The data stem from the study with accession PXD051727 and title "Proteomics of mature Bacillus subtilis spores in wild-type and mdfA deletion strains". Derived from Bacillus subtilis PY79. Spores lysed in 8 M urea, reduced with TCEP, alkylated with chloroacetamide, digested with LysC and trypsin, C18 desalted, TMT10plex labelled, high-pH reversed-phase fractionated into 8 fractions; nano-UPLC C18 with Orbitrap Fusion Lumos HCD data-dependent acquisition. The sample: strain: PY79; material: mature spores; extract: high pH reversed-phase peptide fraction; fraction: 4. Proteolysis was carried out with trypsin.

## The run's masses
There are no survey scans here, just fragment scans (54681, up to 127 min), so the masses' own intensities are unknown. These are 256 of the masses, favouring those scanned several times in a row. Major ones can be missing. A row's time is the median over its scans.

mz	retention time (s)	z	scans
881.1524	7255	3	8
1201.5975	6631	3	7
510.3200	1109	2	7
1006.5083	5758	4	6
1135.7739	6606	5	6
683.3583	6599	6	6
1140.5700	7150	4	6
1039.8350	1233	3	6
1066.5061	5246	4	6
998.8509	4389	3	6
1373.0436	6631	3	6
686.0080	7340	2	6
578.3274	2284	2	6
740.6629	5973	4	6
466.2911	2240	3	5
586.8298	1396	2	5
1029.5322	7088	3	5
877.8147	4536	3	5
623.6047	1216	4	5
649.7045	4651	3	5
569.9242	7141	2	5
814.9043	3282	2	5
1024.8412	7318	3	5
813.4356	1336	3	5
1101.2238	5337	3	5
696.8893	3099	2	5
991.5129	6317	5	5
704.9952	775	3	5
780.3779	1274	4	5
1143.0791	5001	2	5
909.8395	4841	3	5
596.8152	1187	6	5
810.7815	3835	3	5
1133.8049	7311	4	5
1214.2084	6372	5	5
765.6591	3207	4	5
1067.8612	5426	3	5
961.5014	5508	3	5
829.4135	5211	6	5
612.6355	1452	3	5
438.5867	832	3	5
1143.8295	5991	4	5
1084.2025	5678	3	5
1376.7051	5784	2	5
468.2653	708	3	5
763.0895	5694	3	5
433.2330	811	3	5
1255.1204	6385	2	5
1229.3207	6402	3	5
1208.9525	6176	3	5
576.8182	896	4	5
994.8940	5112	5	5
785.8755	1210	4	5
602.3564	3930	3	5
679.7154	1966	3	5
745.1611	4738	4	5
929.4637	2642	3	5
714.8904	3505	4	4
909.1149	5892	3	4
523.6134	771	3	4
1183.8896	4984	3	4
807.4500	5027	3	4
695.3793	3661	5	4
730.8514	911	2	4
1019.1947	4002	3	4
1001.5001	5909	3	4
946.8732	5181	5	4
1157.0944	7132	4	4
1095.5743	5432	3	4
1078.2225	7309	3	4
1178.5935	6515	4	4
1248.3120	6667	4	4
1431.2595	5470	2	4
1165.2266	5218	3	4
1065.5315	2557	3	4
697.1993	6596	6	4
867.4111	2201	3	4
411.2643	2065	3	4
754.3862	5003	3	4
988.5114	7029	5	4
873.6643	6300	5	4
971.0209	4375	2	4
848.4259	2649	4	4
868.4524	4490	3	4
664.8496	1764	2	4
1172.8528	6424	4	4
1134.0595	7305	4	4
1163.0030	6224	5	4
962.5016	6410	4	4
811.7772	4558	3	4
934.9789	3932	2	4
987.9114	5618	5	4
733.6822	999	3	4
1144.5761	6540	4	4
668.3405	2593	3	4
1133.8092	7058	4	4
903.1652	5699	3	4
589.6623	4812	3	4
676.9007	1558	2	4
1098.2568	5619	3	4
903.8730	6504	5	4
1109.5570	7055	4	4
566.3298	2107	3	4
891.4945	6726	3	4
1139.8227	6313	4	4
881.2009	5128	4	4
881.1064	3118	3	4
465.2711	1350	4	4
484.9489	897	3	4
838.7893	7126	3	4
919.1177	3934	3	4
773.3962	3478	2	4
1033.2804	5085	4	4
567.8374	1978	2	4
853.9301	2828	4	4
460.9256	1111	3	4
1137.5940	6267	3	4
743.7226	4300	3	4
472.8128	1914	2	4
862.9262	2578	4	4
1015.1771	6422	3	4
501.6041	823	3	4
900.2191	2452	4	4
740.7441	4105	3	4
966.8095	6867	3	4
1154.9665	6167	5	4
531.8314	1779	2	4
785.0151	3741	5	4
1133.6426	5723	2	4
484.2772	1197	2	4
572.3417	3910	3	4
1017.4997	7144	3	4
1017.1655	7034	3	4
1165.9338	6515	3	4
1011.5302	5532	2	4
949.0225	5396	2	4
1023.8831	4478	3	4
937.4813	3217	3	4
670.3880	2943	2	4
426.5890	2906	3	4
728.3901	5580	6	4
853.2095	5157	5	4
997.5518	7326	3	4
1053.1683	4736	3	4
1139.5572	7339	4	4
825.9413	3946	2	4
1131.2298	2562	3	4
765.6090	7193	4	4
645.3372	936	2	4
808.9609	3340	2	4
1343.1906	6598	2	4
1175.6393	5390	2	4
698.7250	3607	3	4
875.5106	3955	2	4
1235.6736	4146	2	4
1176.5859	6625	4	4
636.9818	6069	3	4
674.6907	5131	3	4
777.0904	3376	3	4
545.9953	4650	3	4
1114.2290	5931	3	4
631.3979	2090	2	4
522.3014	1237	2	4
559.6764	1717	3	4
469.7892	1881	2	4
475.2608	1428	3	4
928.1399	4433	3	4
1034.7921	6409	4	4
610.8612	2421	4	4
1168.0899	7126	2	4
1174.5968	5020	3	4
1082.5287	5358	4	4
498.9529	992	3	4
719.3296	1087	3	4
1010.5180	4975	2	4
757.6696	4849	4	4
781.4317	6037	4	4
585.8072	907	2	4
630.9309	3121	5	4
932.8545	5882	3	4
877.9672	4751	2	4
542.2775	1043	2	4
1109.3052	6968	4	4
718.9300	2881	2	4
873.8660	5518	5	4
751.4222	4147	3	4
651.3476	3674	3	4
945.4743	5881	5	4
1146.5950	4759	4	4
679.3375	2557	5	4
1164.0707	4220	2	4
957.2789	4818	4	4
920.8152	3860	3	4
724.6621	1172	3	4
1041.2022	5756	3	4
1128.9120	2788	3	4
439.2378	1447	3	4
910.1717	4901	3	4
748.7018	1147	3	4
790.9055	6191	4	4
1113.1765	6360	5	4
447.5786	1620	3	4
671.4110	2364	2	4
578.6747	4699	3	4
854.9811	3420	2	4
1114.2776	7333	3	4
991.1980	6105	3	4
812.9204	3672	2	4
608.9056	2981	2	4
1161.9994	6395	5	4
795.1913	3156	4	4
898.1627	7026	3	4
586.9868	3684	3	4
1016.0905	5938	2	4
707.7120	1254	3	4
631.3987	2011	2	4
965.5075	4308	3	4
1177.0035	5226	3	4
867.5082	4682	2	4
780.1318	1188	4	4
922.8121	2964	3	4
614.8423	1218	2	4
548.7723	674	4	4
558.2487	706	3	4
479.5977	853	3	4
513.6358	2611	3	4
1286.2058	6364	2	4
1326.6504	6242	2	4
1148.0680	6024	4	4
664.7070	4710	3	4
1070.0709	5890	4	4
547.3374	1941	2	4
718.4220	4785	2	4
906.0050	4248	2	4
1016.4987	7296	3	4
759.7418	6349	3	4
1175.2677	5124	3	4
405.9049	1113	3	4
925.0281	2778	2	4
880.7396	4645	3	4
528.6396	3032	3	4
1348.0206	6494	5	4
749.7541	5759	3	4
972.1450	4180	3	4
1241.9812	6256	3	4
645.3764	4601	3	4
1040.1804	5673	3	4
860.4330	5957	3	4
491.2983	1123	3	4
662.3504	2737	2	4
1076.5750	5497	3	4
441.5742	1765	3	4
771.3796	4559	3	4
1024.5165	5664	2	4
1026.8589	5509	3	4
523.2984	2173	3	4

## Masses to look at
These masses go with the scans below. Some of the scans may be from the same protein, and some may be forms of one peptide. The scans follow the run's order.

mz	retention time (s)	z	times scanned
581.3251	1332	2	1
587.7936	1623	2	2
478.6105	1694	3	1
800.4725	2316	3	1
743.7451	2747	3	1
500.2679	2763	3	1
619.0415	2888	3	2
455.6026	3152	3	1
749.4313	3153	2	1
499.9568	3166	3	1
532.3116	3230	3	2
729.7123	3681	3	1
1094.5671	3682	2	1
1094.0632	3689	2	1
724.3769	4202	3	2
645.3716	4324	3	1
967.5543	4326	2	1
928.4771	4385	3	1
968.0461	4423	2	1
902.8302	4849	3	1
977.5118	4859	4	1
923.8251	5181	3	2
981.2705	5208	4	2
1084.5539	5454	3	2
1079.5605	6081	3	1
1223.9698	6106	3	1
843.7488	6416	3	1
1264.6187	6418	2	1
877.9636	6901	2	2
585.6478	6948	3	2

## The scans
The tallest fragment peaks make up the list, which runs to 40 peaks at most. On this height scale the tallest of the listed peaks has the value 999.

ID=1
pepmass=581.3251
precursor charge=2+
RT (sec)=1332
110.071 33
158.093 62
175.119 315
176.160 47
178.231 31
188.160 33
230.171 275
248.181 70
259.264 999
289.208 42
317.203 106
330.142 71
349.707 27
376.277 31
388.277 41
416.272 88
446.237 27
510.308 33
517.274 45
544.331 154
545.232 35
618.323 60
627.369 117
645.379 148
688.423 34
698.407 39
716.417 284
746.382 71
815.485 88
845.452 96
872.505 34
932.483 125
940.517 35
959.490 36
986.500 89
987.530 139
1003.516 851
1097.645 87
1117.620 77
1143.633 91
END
Shortlist:
  (+229.16)-SVQTAVGDR	99%
Labelled peaks: 175.119 is y(1) | 716.417 is b(5) | 230.171 is whole tag | 544.331 is b(3) | 645.379 is b(4) | 987.530 is b(8) | 627.369 is b(4)-H2O | 317.203 is b(1) | 845.452 is y(8) | 815.485 is b(6) | 416.272 is b(2) | 330.142 is y(3)-NH3 | 746.382 is y(7) | 158.093 is y(1)-NH3 | 618.323 is y(6) | 517.274 is y(5) | 289.208 is a(1) | 388.277 is a(2) | 698.407 is b(5)-H2O | 872.505 is b(7) | 688.423 is a(5) | 446.237 is y(4)

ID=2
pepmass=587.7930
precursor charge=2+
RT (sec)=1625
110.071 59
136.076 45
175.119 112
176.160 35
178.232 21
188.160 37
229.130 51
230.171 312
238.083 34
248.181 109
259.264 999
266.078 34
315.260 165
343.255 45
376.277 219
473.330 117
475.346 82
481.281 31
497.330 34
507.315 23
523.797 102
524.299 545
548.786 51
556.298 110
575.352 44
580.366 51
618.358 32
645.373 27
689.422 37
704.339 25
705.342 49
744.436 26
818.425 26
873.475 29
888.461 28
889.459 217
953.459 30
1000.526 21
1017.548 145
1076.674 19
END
Shortlist:
  (+229.16)-IM(+15.99)AM(+15.99)YER	90%
Labelled peaks: 230.171 is whole tag | 315.260 is a(1) | 175.119 is y(1) | 343.255 is b(1) | 136.076 is Imm-Y | 497.330 is b(3)-CH4SO

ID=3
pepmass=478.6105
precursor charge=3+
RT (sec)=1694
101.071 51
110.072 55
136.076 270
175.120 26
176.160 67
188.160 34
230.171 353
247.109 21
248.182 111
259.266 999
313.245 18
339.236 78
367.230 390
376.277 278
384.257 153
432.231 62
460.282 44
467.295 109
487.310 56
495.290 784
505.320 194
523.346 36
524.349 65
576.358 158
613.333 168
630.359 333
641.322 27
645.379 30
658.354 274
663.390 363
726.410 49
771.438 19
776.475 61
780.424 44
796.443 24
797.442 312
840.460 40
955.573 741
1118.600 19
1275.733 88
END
Shortlist:
  (+229.16)-HQYLSAEK(+229.16)	99%
Labelled peaks: 495.290 is b(2) | 367.230 is b(1) | 663.390 is y(4) | 230.171 is whole tag | 630.359 is a(3) | 376.277 is y(1) | 658.354 is b(3) | 136.076 is Imm-Y | 505.320 is y(2) | 576.358 is y(3) | 467.295 is a(2) | 339.236 is a(1) | 776.475 is y(5) | 487.310 is y(2)-H2O | 110.072 is Imm-H | 101.071 is Imm-Q | 840.460 is b(5)-H2O | 645.379 is y(4)-H2O | 641.322 is b(3)-NH3 | 771.438 is b(4)

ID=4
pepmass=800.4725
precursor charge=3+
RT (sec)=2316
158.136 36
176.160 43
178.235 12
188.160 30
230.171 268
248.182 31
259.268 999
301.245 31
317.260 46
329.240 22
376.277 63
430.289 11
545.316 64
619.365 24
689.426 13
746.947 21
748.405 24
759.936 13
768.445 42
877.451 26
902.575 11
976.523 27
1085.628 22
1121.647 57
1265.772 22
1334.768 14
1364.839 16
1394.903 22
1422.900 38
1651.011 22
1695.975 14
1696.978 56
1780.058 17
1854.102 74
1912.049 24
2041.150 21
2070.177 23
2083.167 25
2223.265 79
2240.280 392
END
Shortlist:
  (+229.16)-VTDK(+229.16)YK(+229.16)VEENEK(+229.16) with an M+1 precursor	99%
Labelled peaks: 230.171 is whole tag | 1854.102 is y(9) | 545.316 is b(3) | 376.277 is y(1) | 1422.900 is b(6) | 301.245 is a(1) | 976.523 is y(6) | 877.451 is y(5) | 619.365 is y(3) | 748.405 is y(4) | 2070.177 is y(11) | 1651.011 is b(8) | 1394.903 is a(6) | 329.240 is b(1) | 1780.058 is b(9) | 902.575 is b(4) | 430.289 is b(2)

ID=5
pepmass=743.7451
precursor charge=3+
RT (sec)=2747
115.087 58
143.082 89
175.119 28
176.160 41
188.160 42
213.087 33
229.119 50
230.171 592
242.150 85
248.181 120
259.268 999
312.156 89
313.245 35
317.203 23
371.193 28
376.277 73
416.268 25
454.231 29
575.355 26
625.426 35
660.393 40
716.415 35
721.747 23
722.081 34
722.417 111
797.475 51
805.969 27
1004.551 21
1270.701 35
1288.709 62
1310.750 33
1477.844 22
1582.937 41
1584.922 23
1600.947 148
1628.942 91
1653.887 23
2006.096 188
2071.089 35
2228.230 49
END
Shortlist:
  (+229.16)-SVQTAVGDRYVVEAM(+15.99)K(+229.16) with an M+2 precursor	60%
Labelled peaks: 230.171 is whole tag | 722.417 is precursor-CH4SO+++ 2nd isotope | 376.277 is y(1) | 1288.709 is b(10)-H2O | 797.475 is b(6)-H2O | 716.415 is b(5) | 722.081 is precursor-CH4SO+++ isotope | 416.268 is b(2) | 721.747 is precursor-CH4SO+++ | 317.203 is b(1)

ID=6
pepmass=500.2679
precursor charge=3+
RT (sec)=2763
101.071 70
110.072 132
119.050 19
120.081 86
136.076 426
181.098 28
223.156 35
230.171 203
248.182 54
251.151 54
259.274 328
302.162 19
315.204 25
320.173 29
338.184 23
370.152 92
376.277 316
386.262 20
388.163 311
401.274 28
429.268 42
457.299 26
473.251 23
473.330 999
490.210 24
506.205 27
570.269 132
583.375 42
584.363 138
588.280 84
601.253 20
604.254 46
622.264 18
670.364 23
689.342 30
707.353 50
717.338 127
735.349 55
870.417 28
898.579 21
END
Shortlist:
  SYHISFYQPK(+229.16)	99%
Labelled peaks: 473.330 is y(2) | 136.076 is Imm-Y | 376.277 is y(1) | 388.163 is b(3) | 230.171 is whole tag | 584.363 is y(3)-NH3 | 570.269 is b(5)-H2O | 110.072 is Imm-H | 717.338 is b(6)-H2O | 370.152 is b(3)-H2O | 120.081 is Imm-F | 588.280 is b(5) | 101.071 is Imm-Q | 735.349 is b(6) | 251.151 is int(HI) | 707.353 is a(6) | 583.375 is y(3)-H2O | 223.156 is int(HI-CO) | 320.173 is int(HIS-H2O) | 338.184 is int(HIS)

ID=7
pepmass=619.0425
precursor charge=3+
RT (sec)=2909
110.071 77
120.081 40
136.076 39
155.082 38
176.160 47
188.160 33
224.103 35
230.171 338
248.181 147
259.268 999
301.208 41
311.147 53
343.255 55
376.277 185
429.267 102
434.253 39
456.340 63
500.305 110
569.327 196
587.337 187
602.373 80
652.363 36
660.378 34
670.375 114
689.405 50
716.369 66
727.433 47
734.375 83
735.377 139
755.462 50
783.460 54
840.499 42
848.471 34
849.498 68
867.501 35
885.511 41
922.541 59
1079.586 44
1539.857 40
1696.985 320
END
Shortlist:
  (+229.16)-TSLELGYEK(+229.16)K(+229.16)	60%
  (+229.16)-LLK(+229.16)QFDEM(+15.99)K(+229.16)	5%
The fragments do not clearly separate these candidates.
Labelled peaks (top candidate): 230.171 is whole tag | 376.277 is y(1) | 755.462 is b(5)-H2O | 136.076 is Imm-Y | 660.378 is b(4)

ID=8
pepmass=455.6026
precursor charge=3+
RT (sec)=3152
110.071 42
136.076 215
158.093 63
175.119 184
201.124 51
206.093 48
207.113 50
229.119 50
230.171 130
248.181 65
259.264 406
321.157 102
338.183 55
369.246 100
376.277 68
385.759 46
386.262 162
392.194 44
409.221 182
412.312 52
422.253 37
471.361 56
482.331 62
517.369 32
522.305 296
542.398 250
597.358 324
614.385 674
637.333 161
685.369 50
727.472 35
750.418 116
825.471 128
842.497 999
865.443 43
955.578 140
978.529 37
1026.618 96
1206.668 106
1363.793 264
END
Shortlist:
  (+229.16)-RLDIDIAYR with an M+1 precursor	99%
Labelled peaks: 842.497 is b(5) | 614.385 is b(3) | 597.358 is b(3)-NH3 | 522.305 is y(4) | 1363.793 is precursor | 136.076 is Imm-Y | 175.119 is y(1) | 409.221 is y(3) | 637.333 is y(5) | 955.578 is b(6) | 230.171 is whole tag | 825.471 is b(5)-NH3 | 750.418 is y(6) | 321.157 is y(2)-NH3 | 1026.618 is b(7) | 158.093 is y(1)-NH3 | 482.331 is b(2)-NH3 | 471.361 is a(2) | 338.183 is y(2) | 201.124 is int(LD-CO) | 229.119 is int(LD) | 392.194 is y(3)-NH3 | 865.443 is y(7) | 978.529 is y(8) | 727.472 is b(4)

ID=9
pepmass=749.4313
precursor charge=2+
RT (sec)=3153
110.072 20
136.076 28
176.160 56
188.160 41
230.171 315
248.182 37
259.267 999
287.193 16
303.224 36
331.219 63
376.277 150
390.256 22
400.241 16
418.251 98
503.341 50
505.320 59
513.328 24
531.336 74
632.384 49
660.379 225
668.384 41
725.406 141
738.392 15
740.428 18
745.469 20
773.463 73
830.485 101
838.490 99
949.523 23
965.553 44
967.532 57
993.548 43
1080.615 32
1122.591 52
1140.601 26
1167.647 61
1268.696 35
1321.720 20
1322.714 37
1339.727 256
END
Shortlist:
  (+229.16)-TSLELGYEK(+229.16)	99%
Labelled peaks: 230.171 is whole tag | 660.379 is b(4) | 376.277 is y(1) | 725.406 is y(4) | 830.485 is b(6) | 838.490 is y(5) | 418.251 is b(2) | 531.336 is b(3) | 773.463 is b(5) | 331.219 is b(1) | 1167.647 is y(8) | 505.320 is y(2) | 967.532 is y(6) | 1122.591 is b(8) | 503.341 is a(3) | 632.384 is a(4) | 965.553 is a(7) | 993.548 is b(7) | 668.384 is y(3) | 303.224 is a(1) | 1080.615 is y(7) | 136.076 is Imm-Y | 513.328 is b(3)-H2O | 949.523 is y(6)-H2O | 390.256 is a(2) | 745.469 is a(5) | 740.428 is precursor-H2O++ | 400.241 is b(2)-H2O

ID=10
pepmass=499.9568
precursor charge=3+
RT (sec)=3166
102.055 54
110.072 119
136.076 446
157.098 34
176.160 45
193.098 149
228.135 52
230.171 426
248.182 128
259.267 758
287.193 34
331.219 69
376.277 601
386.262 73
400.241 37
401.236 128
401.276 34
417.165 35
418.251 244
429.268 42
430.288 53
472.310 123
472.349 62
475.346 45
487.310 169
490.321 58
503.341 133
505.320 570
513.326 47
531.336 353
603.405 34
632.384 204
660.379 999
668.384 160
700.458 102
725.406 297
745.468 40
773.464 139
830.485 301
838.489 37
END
Same neutral mass as scan 9, at another charge and at about the same time. Recurring here: scan 9's b(4), b(5), b(6), y(1), y(2), y(3), y(4) and y(5).
Shortlist:
  (+229.16)-TSLELGYEK(+229.16)	99%
Labelled peaks: 660.379 is b(4) | 376.277 is y(1) | 505.320 is y(2) | 136.076 is Imm-Y | 230.171 is whole tag | 531.336 is b(3) | 830.485 is b(6) | 725.406 is y(4) | 418.251 is b(2) | 632.384 is a(4) | 487.310 is y(2)-H2O | 668.384 is y(3) | 773.464 is b(5) | 503.341 is a(3) | 331.219 is b(1) | 102.055 is Imm-E | 513.326 is b(3)-H2O | 745.468 is a(5) | 838.489 is y(5) | 400.241 is b(2)-H2O

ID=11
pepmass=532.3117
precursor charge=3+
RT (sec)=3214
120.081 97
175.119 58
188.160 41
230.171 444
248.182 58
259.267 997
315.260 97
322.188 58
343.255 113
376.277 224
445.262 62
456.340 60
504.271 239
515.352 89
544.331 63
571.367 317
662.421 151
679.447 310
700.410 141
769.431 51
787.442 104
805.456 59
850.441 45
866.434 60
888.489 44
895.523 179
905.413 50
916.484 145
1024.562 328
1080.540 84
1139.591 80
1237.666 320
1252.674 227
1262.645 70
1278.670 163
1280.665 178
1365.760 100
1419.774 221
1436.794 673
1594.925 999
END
Shortlist:
  (+229.16)-ILDESEFRK(+229.16)	99%
Labelled peaks: 1594.925 is precursor | 230.171 is whole tag | 1024.562 is y(6) | 571.367 is b(3) | 679.447 is y(3) | 504.271 is y(6)-NH3++ | 1252.674 is y(8) | 376.277 is y(1) | 895.523 is y(5) | 662.421 is y(3)-NH3 | 916.484 is b(6) | 700.410 is b(4) | 343.255 is b(1) | 787.442 is b(5) | 120.081 is Imm-F | 315.260 is a(1) | 515.352 is y(2)-NH3 | 1139.591 is y(7) | 456.340 is b(2) | 769.431 is b(5)-H2O | 888.489 is a(6)

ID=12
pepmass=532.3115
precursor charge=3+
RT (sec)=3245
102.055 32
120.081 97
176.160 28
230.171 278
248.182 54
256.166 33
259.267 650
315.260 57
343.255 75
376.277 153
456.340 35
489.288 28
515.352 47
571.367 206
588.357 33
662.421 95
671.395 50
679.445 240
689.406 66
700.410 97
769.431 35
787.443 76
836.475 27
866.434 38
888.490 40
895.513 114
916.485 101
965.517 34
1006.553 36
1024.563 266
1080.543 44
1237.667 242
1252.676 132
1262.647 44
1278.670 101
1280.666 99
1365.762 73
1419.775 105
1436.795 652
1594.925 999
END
The same precursor as scan 11. The peaks in common include scan 11's b(3), b(4), b(5), b(6), y(1), y(3), y(6) and y(8).
Shortlist:
  (+229.16)-ILDESEFRK(+229.16)	99%
Labelled peaks: 1594.925 is precursor | 230.171 is whole tag | 1024.563 is y(6) | 679.445 is y(3) | 571.367 is b(3) | 376.277 is y(1) | 1252.676 is y(8) | 916.485 is b(6) | 700.410 is b(4) | 120.081 is Imm-F | 662.421 is y(3)-NH3 | 787.443 is b(5) | 343.255 is b(1) | 315.260 is a(1) | 515.352 is y(2)-NH3 | 888.490 is a(6) | 1006.553 is y(6)-H2O | 769.431 is b(5)-H2O | 456.340 is b(2) | 102.055 is Imm-E

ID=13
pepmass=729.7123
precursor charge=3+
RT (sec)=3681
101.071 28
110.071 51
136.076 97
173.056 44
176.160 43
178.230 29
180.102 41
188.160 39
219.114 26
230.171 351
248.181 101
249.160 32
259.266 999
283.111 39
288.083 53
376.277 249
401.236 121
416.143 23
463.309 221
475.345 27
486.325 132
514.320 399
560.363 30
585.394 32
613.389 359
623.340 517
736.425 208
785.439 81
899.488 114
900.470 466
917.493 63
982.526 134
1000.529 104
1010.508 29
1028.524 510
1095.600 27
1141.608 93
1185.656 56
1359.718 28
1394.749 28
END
Shortlist:
  (+229.16)-GNIVDGDQIM(+15.99)YIC(+57.02)SK(+229.16)	99%
Labelled peaks: 623.340 is y(3) | 1028.524 is b(8) | 900.470 is b(7) | 514.320 is b(3) | 613.389 is b(4) | 230.171 is whole tag | 376.277 is y(1) | 463.309 is y(2) | 736.425 is y(4) | 982.526 is y(6)-CH4SO | 486.325 is a(3) | 401.236 is b(2) | 899.488 is y(5) | 1000.529 is a(8) | 136.076 is Imm-Y | 1141.608 is b(9) | 785.439 is b(6) | 288.083 is int(DGD) | 173.056 is int(DG) | 585.394 is a(4) | 1010.508 is b(8)-H2O | 101.071 is Imm-Q | 416.143 is int(DGDQ)

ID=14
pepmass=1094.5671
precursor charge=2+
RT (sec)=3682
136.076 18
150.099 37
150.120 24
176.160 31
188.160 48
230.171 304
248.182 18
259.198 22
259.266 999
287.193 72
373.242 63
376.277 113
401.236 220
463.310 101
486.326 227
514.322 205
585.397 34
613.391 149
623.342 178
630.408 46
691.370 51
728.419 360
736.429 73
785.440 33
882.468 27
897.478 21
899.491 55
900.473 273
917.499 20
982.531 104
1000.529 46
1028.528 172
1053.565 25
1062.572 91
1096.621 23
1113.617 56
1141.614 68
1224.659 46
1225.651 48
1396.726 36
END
Shortlist:
  (+229.16)-GNIVDGDQIM(+15.99)YIC(+57.02)SK(+229.16) with an M+1 precursor	99%
Labelled peaks: 728.419 is b(5) | 230.171 is whole tag | 900.473 is b(7) | 486.326 is a(3) | 401.236 is b(2) | 514.322 is b(3) | 623.342 is y(3) | 1028.528 is b(8) | 613.391 is b(4) | 376.277 is y(1) | 982.531 is y(6)-CH4SO | 463.310 is y(2) | 736.429 is y(4) | 287.193 is b(1) | 1141.614 is b(9) | 373.242 is a(2) | 1113.617 is a(9) | 899.491 is y(5) | 1000.529 is a(8) | 585.397 is a(4) | 785.440 is b(6) | 259.198 is a(1) | 136.076 is Imm-Y

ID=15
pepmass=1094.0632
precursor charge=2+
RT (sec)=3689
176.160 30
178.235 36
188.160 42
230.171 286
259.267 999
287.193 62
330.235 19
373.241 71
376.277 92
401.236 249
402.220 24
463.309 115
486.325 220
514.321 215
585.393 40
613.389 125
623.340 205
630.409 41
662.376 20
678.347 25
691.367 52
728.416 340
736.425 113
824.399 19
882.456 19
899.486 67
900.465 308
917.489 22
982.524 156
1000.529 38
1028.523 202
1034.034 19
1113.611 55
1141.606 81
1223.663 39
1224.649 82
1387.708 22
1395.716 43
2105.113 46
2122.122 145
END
The same neutral mass as scan 13, at another charge and at about the same time. The peaks in common include that scan's b(7), b(8), b(9), y(1), y(2), y(3), y(4) and y(5).
Shortlist:
  (+229.16)-GNIVDGDQIM(+15.99)YIC(+57.02)SK(+229.16)	99%
Labelled peaks: 728.416 is b(5) | 900.465 is b(7) | 230.171 is whole tag | 401.236 is b(2) | 486.325 is a(3) | 514.321 is b(3) | 623.340 is y(3) | 1028.523 is b(8) | 982.524 is y(6)-CH4SO | 613.389 is b(4) | 463.309 is y(2) | 736.425 is y(4) | 376.277 is y(1) | 1224.649 is b(10)-CH4SO | 1141.606 is b(9) | 373.241 is a(2) | 899.486 is y(5) | 287.193 is b(1) | 1113.611 is a(9) | 1395.716 is y(10)-CH4SO | 585.393 is a(4) | 1223.663 is y(8)-CH4SO | 1000.529 is a(8) | 1387.708 is b(11)-CH4SO | 882.456 is b(7)-H2O

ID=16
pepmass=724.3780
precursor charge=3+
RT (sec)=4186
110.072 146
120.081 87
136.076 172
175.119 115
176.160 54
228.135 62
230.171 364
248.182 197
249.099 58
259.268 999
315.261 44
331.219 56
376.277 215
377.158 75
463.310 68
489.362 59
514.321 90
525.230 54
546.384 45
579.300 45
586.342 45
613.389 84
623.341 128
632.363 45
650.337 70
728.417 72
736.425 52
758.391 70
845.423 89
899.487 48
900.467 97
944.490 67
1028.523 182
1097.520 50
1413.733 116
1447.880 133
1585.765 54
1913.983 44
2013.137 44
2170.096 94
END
Compared with scan 15, this peptide measures about 16.00 Da lighter. Shared peaks include that scan's b(5), b(7), b(8), y(1), y(2), y(3), y(4) and y(5).
Shortlist:
  (+229.16)-GNIVDGDQIMYIC(+57.02)SK(+229.16)	99%
Labelled peaks: 230.171 is whole tag | 376.277 is y(1) | 1028.523 is b(8) | 136.076 is Imm-Y | 623.341 is y(3) | 900.467 is b(7) | 514.321 is b(3) | 613.389 is b(4) | 728.417 is b(5) | 463.310 is y(2) | 736.425 is y(4) | 899.487 is y(5)
Likely interfering peptide: (+229.16)-IQDGDSVIFYNFRPDR, charge 3, m/z 724.38; its peaks: 175.119 is y(1) | 586.342 is b(3) | 758.391 is b(5) | 845.423 is b(6) | 944.490 is b(7) | 1413.733 is y(11)

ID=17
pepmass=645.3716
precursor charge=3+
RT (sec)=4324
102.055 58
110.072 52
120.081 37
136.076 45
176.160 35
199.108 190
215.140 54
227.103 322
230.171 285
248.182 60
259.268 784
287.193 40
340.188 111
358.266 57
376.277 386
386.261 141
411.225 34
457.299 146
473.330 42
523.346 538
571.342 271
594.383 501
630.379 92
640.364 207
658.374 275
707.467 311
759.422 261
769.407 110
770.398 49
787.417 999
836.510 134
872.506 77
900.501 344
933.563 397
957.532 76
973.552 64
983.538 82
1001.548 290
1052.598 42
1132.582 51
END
Shortlist:
  (+229.16)-GVANSELTPELAFK(+229.16)	99%
Labelled peaks: 787.417 is b(6) | 523.346 is y(2) | 594.383 is y(3) | 933.563 is y(6) | 376.277 is y(1) | 900.501 is b(7) | 227.103 is int(PE) | 707.467 is y(4) | 1001.548 is b(8) | 230.171 is whole tag | 658.374 is b(5) | 571.342 is b(4) | 759.422 is a(6) | 640.364 is b(5)-H2O | 199.108 is int(TP) | 457.299 is b(3) | 386.261 is b(2) | 836.510 is y(5) | 340.188 is int(PEL) | 769.407 is b(6)-H2O | 630.379 is a(5) | 983.538 is b(8)-H2O | 872.506 is a(7) | 973.552 is a(8) | 102.055 is Imm-E | 358.266 is a(2) | 215.140 is int(LT) | 770.398 is b(6)-NH3 | 287.193 is b(1) | 120.081 is Imm-F | 411.225 is int(PELA)

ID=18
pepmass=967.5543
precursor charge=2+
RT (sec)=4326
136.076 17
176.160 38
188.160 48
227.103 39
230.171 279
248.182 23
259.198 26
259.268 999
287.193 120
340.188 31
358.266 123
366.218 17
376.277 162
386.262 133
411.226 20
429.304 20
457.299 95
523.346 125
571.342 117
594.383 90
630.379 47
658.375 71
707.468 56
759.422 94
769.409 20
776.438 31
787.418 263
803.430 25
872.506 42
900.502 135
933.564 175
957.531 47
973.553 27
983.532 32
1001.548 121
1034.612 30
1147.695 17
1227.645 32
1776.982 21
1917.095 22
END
The same neutral mass as scan 17, at another charge and at about the same time. Recurring here: scan 17's b(6), b(7), b(8), y(1), y(2), y(3), y(4) and y(6).
Shortlist:
  (+229.16)-GVANSELTPELAFK(+229.16)	99%
Labelled peaks: 230.171 is whole tag | 787.418 is b(6) | 933.564 is y(6) | 376.277 is y(1) | 900.502 is b(7) | 386.262 is b(2) | 523.346 is y(2) | 358.266 is a(2) | 1001.548 is b(8) | 287.193 is b(1) | 571.342 is b(4) | 457.299 is b(3) | 759.422 is a(6) | 594.383 is y(3) | 658.375 is b(5) | 707.468 is y(4) | 630.379 is a(5) | 872.506 is a(7) | 227.103 is int(PE) | 1227.645 is b(10) | 983.532 is b(8)-H2O | 340.188 is int(PEL) | 1034.612 is y(7) | 973.553 is a(8) | 259.198 is a(1) | 429.304 is a(3) | 769.409 is b(6)-H2O | 411.226 is int(PELA) | 1147.695 is y(8)

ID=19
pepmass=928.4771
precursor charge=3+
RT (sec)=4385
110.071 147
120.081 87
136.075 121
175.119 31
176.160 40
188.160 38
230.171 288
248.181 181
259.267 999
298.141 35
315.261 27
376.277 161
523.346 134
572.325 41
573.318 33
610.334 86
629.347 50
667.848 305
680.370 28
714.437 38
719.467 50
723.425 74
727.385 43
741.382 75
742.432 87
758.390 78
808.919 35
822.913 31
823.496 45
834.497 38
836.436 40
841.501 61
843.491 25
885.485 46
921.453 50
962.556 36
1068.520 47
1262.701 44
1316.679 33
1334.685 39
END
Shortlist:
  (+229.16)-K(+229.16)TGTEEDDFYLQDM(+15.99)IFK(+229.16)	90%
Labelled peaks: 667.848 is b(8)++ | 230.171 is whole tag | 376.277 is y(1) | 523.346 is y(2) | 136.075 is Imm-Y | 120.081 is Imm-F | 610.334 is b(7)++ | 741.382 is b(9)++ | 719.467 is y(4)-CH4SO | 1334.685 is b(8) | 834.497 is y(5)-CH4SO | 962.556 is y(6)-CH4SO | 1316.679 is b(8)-H2O | 822.913 is b(10)++
Likely interfering peptide: (+229.16)-QVDGIVFM(+15.99)GGNITDEHVAEFK(+229.16), charge 3, m/z 927.48; its peaks: 572.325 is b(3) | 629.347 is b(4) | 723.425 is y(4) | 742.432 is b(5) | 841.501 is b(6)

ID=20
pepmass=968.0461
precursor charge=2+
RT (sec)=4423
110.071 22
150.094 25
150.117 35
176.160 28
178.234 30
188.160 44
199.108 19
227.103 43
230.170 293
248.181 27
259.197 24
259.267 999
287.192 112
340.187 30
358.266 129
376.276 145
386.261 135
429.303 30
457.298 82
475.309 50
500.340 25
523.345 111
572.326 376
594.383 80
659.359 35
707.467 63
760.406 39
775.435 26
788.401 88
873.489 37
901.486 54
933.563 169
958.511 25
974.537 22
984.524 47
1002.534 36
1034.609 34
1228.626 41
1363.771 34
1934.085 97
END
Compared with scan 18, the neutral mass is about 0.98 Da heavier. Shared peaks include that scan's b(2), b(3), y(1), y(2), y(3), y(4), y(6) and y(7). Shifted by that mass: that scan's b(4) to 572.326, b(5) to 659.359, b(6) to 788.401, b(7) to 901.486, b(8) to 1002.534.
Shortlist:
  (+229.16)-GVAN(+0.98)SELTPELAFK(+229.16)	99%
Labelled peaks: 572.326 is b(4) | 230.170 is whole tag | 933.563 is y(6) | 376.276 is y(1) | 386.261 is b(2) | 358.266 is a(2) | 287.192 is b(1) | 523.345 is y(2) | 788.401 is b(6) | 457.298 is b(3) | 594.383 is y(3) | 707.467 is y(4) | 901.486 is b(7) | 984.524 is b(8)-H2O | 227.103 is int(PE) | 1228.626 is b(10) | 760.406 is a(6) | 873.489 is a(7) | 1002.534 is b(8) | 659.359 is b(5) | 1363.771 is y(10) | 1034.609 is y(7) | 429.303 is a(3) | 340.187 is int(PEL) | 259.197 is a(1) | 974.537 is a(8) | 199.108 is int(TP)

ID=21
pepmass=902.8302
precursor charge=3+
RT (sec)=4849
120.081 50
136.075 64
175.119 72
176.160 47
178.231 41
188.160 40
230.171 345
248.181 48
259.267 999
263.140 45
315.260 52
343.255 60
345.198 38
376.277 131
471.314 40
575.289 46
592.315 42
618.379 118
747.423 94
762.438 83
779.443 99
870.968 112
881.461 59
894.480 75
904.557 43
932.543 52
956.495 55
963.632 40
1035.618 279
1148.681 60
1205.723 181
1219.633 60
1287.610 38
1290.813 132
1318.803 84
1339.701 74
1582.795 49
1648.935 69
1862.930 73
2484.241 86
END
Shortlist:
  (+229.16)-LPRPVGADLGLVN(+0.98)DYFEGGQK(+229.16) with an M+2 precursor	85%
Labelled peaks: 230.171 is whole tag | 1035.618 is b(8) | 1205.723 is b(10) | 1290.813 is a(11) | 376.277 is y(1) | 618.379 is y(4) | 747.423 is y(5) | 1318.803 is b(11) | 136.075 is Imm-Y | 343.255 is b(1) | 315.260 is a(1) | 120.081 is Imm-F | 1287.610 is y(9)

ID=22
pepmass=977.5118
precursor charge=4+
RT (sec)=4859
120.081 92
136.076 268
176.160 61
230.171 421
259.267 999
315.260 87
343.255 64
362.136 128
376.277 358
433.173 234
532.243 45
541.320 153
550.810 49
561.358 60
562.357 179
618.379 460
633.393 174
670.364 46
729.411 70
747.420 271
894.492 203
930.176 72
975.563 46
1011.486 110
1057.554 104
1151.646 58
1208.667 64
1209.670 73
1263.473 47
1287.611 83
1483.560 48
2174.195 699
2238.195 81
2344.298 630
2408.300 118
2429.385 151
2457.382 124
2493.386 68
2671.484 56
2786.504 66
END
Shortlist:
  (+229.16)-LM(+15.99)DEPEDK(+229.16)LPRPVGADLGLVN(+0.98)DYFEGGQK(+229.16)	90%
Labelled peaks: 2174.195 is b(16)-CH4SO | 2344.298 is b(18)-CH4SO | 618.379 is y(4) | 230.171 is whole tag | 376.277 is y(1) | 747.420 is y(5) | 136.076 is Imm-Y | 894.492 is y(6) | 541.320 is b(3)-CH4SO | 2457.382 is b(19)-CH4SO | 2408.300 is b(18) | 1011.486 is b(7)-CH4SO | 1057.554 is y(7) | 120.081 is Imm-F | 315.260 is a(1) | 1287.611 is y(9) | 2238.195 is b(16) | 729.411 is y(5)-H2O | 2786.504 is b(22)-CH4SO | 343.255 is b(1) | 561.358 is y(3) | 2671.484 is b(21)-CH4SO | 670.364 is b(4)-CH4SO

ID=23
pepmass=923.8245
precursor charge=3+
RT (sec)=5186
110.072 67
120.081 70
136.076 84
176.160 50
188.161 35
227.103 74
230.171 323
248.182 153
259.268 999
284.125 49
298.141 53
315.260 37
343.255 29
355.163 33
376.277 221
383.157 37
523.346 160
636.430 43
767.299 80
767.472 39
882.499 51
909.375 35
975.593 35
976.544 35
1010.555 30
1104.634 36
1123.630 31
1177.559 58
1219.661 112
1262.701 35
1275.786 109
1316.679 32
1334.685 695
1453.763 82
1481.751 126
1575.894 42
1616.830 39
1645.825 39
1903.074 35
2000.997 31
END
Shortlist:
  (+229.16)-K(+229.16)TGTEEDDFYLQDMIFK(+229.16) with an M+2 precursor	99%
Labelled peaks: 1334.685 is b(8) | 230.171 is whole tag | 376.277 is y(1) | 523.346 is y(2) | 1481.751 is b(9) | 1219.661 is b(7) | 136.076 is Imm-Y | 1453.763 is a(9) | 120.081 is Imm-F | 882.499 is y(5) | 636.430 is y(3) | 1645.825 is y(11)-H2O | 767.472 is y(4) | 1104.634 is b(6) | 975.593 is b(5) | 1316.679 is b(8)-H2O | 2000.997 is b(13) | 1010.555 is y(6)

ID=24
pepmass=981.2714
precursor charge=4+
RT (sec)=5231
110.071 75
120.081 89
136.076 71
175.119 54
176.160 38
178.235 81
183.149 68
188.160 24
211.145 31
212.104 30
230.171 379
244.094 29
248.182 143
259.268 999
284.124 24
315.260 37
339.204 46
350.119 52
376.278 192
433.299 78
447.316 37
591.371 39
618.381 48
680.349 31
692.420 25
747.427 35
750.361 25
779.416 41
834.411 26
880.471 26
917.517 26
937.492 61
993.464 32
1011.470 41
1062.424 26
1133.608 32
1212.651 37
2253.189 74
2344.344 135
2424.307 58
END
Shortlist:
  (+229.16)-LM(+31.99)DEPEDK(+229.16)LPRPVGADLGLVNDYFEGGQK(+229.16)	40%
Labelled peaks: 230.171 is whole tag | 376.278 is y(1) | 120.081 is Imm-F | 136.076 is Imm-Y | 2424.307 is b(18) | 618.381 is y(4) | 1212.651 is b(18)++ | 315.260 is a(1) | 747.427 is y(5) | 750.361 is b(4)

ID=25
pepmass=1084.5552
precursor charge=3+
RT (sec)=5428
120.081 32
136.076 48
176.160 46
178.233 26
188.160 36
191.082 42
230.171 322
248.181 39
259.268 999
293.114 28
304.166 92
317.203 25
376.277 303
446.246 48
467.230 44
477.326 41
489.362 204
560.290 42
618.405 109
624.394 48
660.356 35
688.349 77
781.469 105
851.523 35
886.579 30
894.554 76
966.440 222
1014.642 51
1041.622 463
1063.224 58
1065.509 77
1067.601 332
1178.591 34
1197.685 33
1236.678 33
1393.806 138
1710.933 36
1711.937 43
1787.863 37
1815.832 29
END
Shortlist:
  (+229.16)-K(+229.16)LADGAIFYAVDDDANFSLM(+15.99)SDLER with an M+1 precursor	50%
Labelled peaks: 230.171 is whole tag | 966.440 is y(8) | 304.166 is y(2) | 1014.642 is b(6) | 136.076 is Imm-Y | 120.081 is Imm-F | 886.579 is b(4)

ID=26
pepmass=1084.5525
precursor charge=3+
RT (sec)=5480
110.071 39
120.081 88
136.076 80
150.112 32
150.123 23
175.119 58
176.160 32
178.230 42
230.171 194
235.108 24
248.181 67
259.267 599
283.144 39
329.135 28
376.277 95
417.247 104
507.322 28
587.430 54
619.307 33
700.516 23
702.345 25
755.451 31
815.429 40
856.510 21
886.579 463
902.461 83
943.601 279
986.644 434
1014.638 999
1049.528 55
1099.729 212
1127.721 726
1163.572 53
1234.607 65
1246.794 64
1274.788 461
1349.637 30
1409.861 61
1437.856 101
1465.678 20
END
Shortlist:
  (+229.16)-K(+229.16)LADGAIFYAVDDDANFSLM(+15.99)SDLER with an M+1 precursor	90%
Labelled peaks: 1014.638 is b(6) | 1127.721 is b(7) | 886.579 is b(4) | 1274.788 is b(8) | 986.644 is a(6) | 943.601 is b(5) | 1099.729 is a(7) | 230.171 is whole tag | 417.247 is y(3) | 1437.856 is b(9) | 120.081 is Imm-F | 902.461 is y(8)-CH4SO | 136.076 is Imm-Y | 1234.607 is y(11)-CH4SO | 1246.794 is a(8) | 1409.861 is a(9) | 175.119 is y(1) | 1049.528 is y(9)-CH4SO | 587.430 is b(1) | 1163.572 is y(10)-CH4SO | 815.429 is y(7)-CH4SO | 619.307 is y(5) | 1349.637 is y(12)-CH4SO | 702.345 is y(6)-CH4SO | 235.108 is int(YA) | 700.516 is b(2)

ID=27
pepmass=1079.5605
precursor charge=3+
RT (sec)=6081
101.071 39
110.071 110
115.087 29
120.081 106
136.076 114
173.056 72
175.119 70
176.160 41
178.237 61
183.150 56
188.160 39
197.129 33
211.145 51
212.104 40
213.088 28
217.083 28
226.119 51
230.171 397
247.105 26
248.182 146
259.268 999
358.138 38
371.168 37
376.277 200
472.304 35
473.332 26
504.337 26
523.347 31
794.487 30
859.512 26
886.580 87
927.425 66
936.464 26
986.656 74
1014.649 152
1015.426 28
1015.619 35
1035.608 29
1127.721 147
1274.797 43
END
Shortlist:
  (+229.16)-K(+229.16)LADGAIFYAVDDDANFSLMSDLER with an M+2 precursor	80%
Labelled peaks: 230.171 is whole tag | 1014.649 is b(6) | 1127.721 is b(7) | 136.076 is Imm-Y | 120.081 is Imm-F | 886.580 is b(4) | 175.119 is y(1) | 1274.797 is b(8) | 472.304 is b(5)++

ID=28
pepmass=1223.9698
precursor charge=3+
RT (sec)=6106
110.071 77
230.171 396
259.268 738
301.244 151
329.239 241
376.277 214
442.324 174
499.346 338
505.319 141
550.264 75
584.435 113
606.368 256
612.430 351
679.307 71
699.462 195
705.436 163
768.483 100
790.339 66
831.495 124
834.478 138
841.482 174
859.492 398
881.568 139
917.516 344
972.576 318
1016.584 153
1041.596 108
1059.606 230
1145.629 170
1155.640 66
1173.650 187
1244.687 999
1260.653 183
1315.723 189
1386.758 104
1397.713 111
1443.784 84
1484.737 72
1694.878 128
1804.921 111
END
Shortlist:
  (+229.16)-VIVASSDK(+229.16)AYGDQEN(+0.98)LPYDENMPLQGK(+229.16)	55%
  (+229.16)-VIVASSDK(+229.16)AYGDQENLPYDENMPLQGK(+229.16) with an M+1 precursor	20%
  (+229.16)-VIVASSDK(+229.16)AYGDQ(+0.98)ENLPYDENMPLQGK(+229.16)	10%
A deamidated peptide is hard to tell from a heavier isotope of the unmodified one.
Labelled peaks (top candidate): 230.171 is whole tag | 612.430 is b(4) | 329.239 is b(1) | 376.277 is y(1) | 699.462 is b(5) | 1260.653 is y(9) | 442.324 is b(2) | 1145.629 is y(8) | 1016.584 is y(7) | 301.244 is a(1) | 584.435 is a(4) | 768.483 is b(6)-H2O

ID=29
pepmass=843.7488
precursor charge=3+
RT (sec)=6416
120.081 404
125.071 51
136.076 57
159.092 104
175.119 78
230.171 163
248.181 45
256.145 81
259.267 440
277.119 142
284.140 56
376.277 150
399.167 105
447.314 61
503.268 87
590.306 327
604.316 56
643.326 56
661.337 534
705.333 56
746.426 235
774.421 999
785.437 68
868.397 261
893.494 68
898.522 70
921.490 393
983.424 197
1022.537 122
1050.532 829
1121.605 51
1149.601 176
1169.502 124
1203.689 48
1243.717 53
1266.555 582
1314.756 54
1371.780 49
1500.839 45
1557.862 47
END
Shortlist:
  (+229.16)-SGETGLFEVIPWDYDATWGR with an M+1 precursor	99%
Labelled peaks: 774.421 is b(6) | 1050.532 is b(8) | 1266.555 is y(10) | 661.337 is b(5) | 120.081 is Imm-F | 921.490 is b(7) | 590.306 is y(5) | 868.397 is y(7) | 746.426 is a(6) | 983.424 is y(8) | 1149.601 is b(9) | 230.171 is whole tag | 277.119 is int(FE) | 1169.502 is y(9) | 1022.537 is a(8) | 399.167 is int(PWD) | 159.092 is Imm-W | 503.268 is b(3) | 256.145 is int(PW-CO) | 175.119 is y(1) | 893.494 is a(7) | 136.076 is Imm-Y | 705.333 is y(6) | 643.326 is b(5)-H2O | 604.316 is b(4) | 284.140 is int(PW) | 1121.605 is a(9)

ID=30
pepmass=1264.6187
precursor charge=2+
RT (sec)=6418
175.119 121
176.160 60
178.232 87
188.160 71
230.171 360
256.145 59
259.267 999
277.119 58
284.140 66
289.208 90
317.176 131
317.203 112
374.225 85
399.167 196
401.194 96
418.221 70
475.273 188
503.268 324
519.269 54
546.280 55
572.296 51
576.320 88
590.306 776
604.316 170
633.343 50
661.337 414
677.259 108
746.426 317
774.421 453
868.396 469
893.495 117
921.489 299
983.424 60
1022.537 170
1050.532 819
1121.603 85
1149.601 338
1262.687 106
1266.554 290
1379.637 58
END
Shortlist:
  (+229.16)-SGETGLFEVIPWDYDATWGR	99%
Labelled peaks: 1050.532 is b(8) | 590.306 is y(5) | 868.396 is y(7) | 774.421 is b(6) | 661.337 is b(5) | 230.171 is whole tag | 1149.601 is b(9) | 503.268 is b(3) | 746.426 is a(6) | 921.489 is b(7) | 1266.554 is y(10) | 399.167 is int(PWD) | 475.273 is a(3) | 604.316 is b(4) | 1022.537 is a(8) | 175.119 is y(1) | 893.495 is a(7) | 317.203 is b(1) | 677.259 is int(PWDYD) | 1262.687 is b(10) | 401.194 is y(3)-NH3 | 289.208 is a(1) | 576.320 is a(4) | 374.225 is b(2) | 1121.603 is a(9) | 418.221 is y(3) | 284.140 is int(PW) | 983.424 is y(8) | 256.145 is int(PW-CO) | 1379.637 is y(11) | 277.119 is int(FE) | 519.269 is y(4) | 572.296 is y(5)-H2O | 633.343 is a(5)

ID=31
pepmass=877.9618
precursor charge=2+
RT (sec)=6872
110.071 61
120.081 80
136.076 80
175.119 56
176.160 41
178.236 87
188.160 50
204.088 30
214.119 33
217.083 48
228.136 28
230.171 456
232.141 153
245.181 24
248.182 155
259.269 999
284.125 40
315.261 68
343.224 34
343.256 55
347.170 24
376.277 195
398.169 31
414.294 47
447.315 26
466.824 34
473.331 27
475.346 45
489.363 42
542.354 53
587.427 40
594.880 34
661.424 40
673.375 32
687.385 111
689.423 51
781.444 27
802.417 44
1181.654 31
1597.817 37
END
Shortlist:
  (+229.16)-IAQFYTDLNIDGR	90%
Labelled peaks: 230.171 is whole tag | 232.141 is y(2) | 687.385 is y(6) | 136.076 is Imm-Y | 120.081 is Imm-F | 315.261 is a(1) | 175.119 is y(1) | 343.256 is b(1) | 542.354 is b(3) | 689.423 is b(4) | 414.294 is b(2) | 802.417 is y(7) | 661.424 is a(4) | 1181.654 is b(8) | 347.170 is y(3)

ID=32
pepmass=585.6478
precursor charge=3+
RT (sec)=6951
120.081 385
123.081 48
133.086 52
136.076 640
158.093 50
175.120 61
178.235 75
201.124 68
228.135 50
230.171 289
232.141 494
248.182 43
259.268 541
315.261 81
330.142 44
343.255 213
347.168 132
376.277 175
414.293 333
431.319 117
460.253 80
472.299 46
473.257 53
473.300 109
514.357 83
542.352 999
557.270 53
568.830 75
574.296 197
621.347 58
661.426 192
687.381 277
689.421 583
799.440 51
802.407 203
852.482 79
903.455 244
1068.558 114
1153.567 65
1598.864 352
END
The same neutral mass as scan 31, in a different charge state. Shared peaks include that scan's b(2), b(3), b(4), y(1), y(2), y(3), y(6) and y(7).
Shortlist:
  (+229.16)-IAQFYTDLNIDGR	99%
Labelled peaks: 542.352 is b(3) | 136.076 is Imm-Y | 689.421 is b(4) | 232.141 is y(2) | 120.081 is Imm-F | 414.293 is b(2) | 230.171 is whole tag | 687.381 is y(6) | 903.455 is y(8) | 343.255 is b(1) | 802.407 is y(7) | 574.296 is y(5) | 661.426 is a(4) | 347.168 is y(3) | 1068.558 is b(7) | 514.357 is a(3) | 315.261 is a(1) | 460.253 is y(4) | 852.482 is b(5) | 175.120 is y(1) | 557.270 is y(5)-NH3 | 228.135 is int(LN) | 158.093 is y(1)-NH3 | 330.142 is y(3)-NH3

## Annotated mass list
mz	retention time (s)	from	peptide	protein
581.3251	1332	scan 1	(+229.16)-SVQTAVGDR	glmM
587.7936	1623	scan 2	(+229.16)-IM(+15.99)AM(+15.99)YER	cotH
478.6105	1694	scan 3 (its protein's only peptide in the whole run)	(+229.16)-HQYLSAEK(+229.16)	yfnG (rests on one peptide)
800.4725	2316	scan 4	(+229.16)-VTDK(+229.16)YK(+229.16)VEENEK(+229.16) with an M+1 precursor	glmM
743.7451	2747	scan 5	(+229.16)-SVQTAVGDRYVVEAM(+15.99)K(+229.16) with an M+2 precursor (uncertain)	glmM, if the peptide is right
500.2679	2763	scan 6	SYHISFYQPK(+229.16)	cotH
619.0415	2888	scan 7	(+229.16)-TSLELGYEK(+229.16)K(+229.16) (uncertain)	cotH, if the peptide is right
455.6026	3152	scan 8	(+229.16)-RLDIDIAYR with an M+1 precursor	cotH
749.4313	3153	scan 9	(+229.16)-TSLELGYEK(+229.16)	cotH
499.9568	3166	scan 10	(+229.16)-TSLELGYEK(+229.16)	cotH
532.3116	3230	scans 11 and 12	(+229.16)-ILDESEFRK(+229.16)	cotH
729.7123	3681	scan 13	(+229.16)-GNIVDGDQIM(+15.99)YIC(+57.02)SK(+229.16)	glmM
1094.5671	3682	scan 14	(+229.16)-GNIVDGDQIM(+15.99)YIC(+57.02)SK(+229.16) with an M+1 precursor	glmM
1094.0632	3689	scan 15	(+229.16)-GNIVDGDQIM(+15.99)YIC(+57.02)SK(+229.16)	glmM
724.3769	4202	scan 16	(+229.16)-GNIVDGDQIMYIC(+57.02)SK(+229.16)	glmM
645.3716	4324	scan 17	(+229.16)-GVANSELTPELAFK(+229.16)	glmM
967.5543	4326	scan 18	(+229.16)-GVANSELTPELAFK(+229.16)	glmM
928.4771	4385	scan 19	(+229.16)-K(+229.16)TGTEEDDFYLQDM(+15.99)IFK(+229.16)	cotH
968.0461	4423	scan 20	(+229.16)-GVAN(+0.98)SELTPELAFK(+229.16)	glmM
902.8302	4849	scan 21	(+229.16)-LPRPVGADLGLVN(+0.98)DYFEGGQK(+229.16) with an M+2 precursor	glmM
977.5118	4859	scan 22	(+229.16)-LM(+15.99)DEPEDK(+229.16)LPRPVGADLGLVN(+0.98)DYFEGGQK(+229.16)	glmM
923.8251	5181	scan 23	(+229.16)-K(+229.16)TGTEEDDFYLQDMIFK(+229.16) with an M+2 precursor	cotH
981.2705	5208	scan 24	(+229.16)-LM(+31.99)DEPEDK(+229.16)LPRPVGADLGLVNDYFEGGQK(+229.16) (only a guess)	glmM, if the peptide is right
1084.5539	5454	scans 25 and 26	(+229.16)-K(+229.16)LADGAIFYAVDDDANFSLM(+15.99)SDLER with an M+1 precursor	cotH
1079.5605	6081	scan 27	(+229.16)-K(+229.16)LADGAIFYAVDDDANFSLMSDLER with an M+2 precursor (uncertain)	cotH, if the peptide is right
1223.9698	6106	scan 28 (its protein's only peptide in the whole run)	(+229.16)-VIVASSDK(+229.16)AYGDQEN(+0.98)LPYDENMPLQGK(+229.16) (uncertain)	yfnG (rests on one peptide)
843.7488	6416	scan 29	(+229.16)-SGETGLFEVIPWDYDATWGR with an M+1 precursor	cotH
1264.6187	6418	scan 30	(+229.16)-SGETGLFEVIPWDYDATWGR	cotH
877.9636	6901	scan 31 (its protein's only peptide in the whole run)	(+229.16)-IAQFYTDLNIDGR	rpoE (rests on one peptide)
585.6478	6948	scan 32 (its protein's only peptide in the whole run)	(+229.16)-IAQFYTDLNIDGR	rpoE (rests on one peptide)

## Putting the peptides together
- Scans 1, 4, 13, 14, 15, 16, 17, 18, 20, 21 and 22: 6 peptides of Phosphoglucosamine mutase (glmM, O34824). These scans cover residues 12-25, 130-158, 253-267, 301-309 and 378-389 of its 448 residues. Scans 5 and 24 may belong here too.
- Scans 2, 6, 8, 9, 10, 11, 12, 19, 23, 26, 29 and 30: 8 peptides of Inner spore coat protein H (cotH, Q45535). These scans cover residues 42-50, 61-70, 139-163, 167-192, 239-258, 282-290 and 313-319 of its 362 residues. Scans 7, 25 and 27 may belong here too.
- Scans 3 and 28: 2 peptides of Putative sugar dehydratase/epimerase YfnG (yfnG, O06485). These scans cover residues 123-149 and 285-292 of its 322 residues.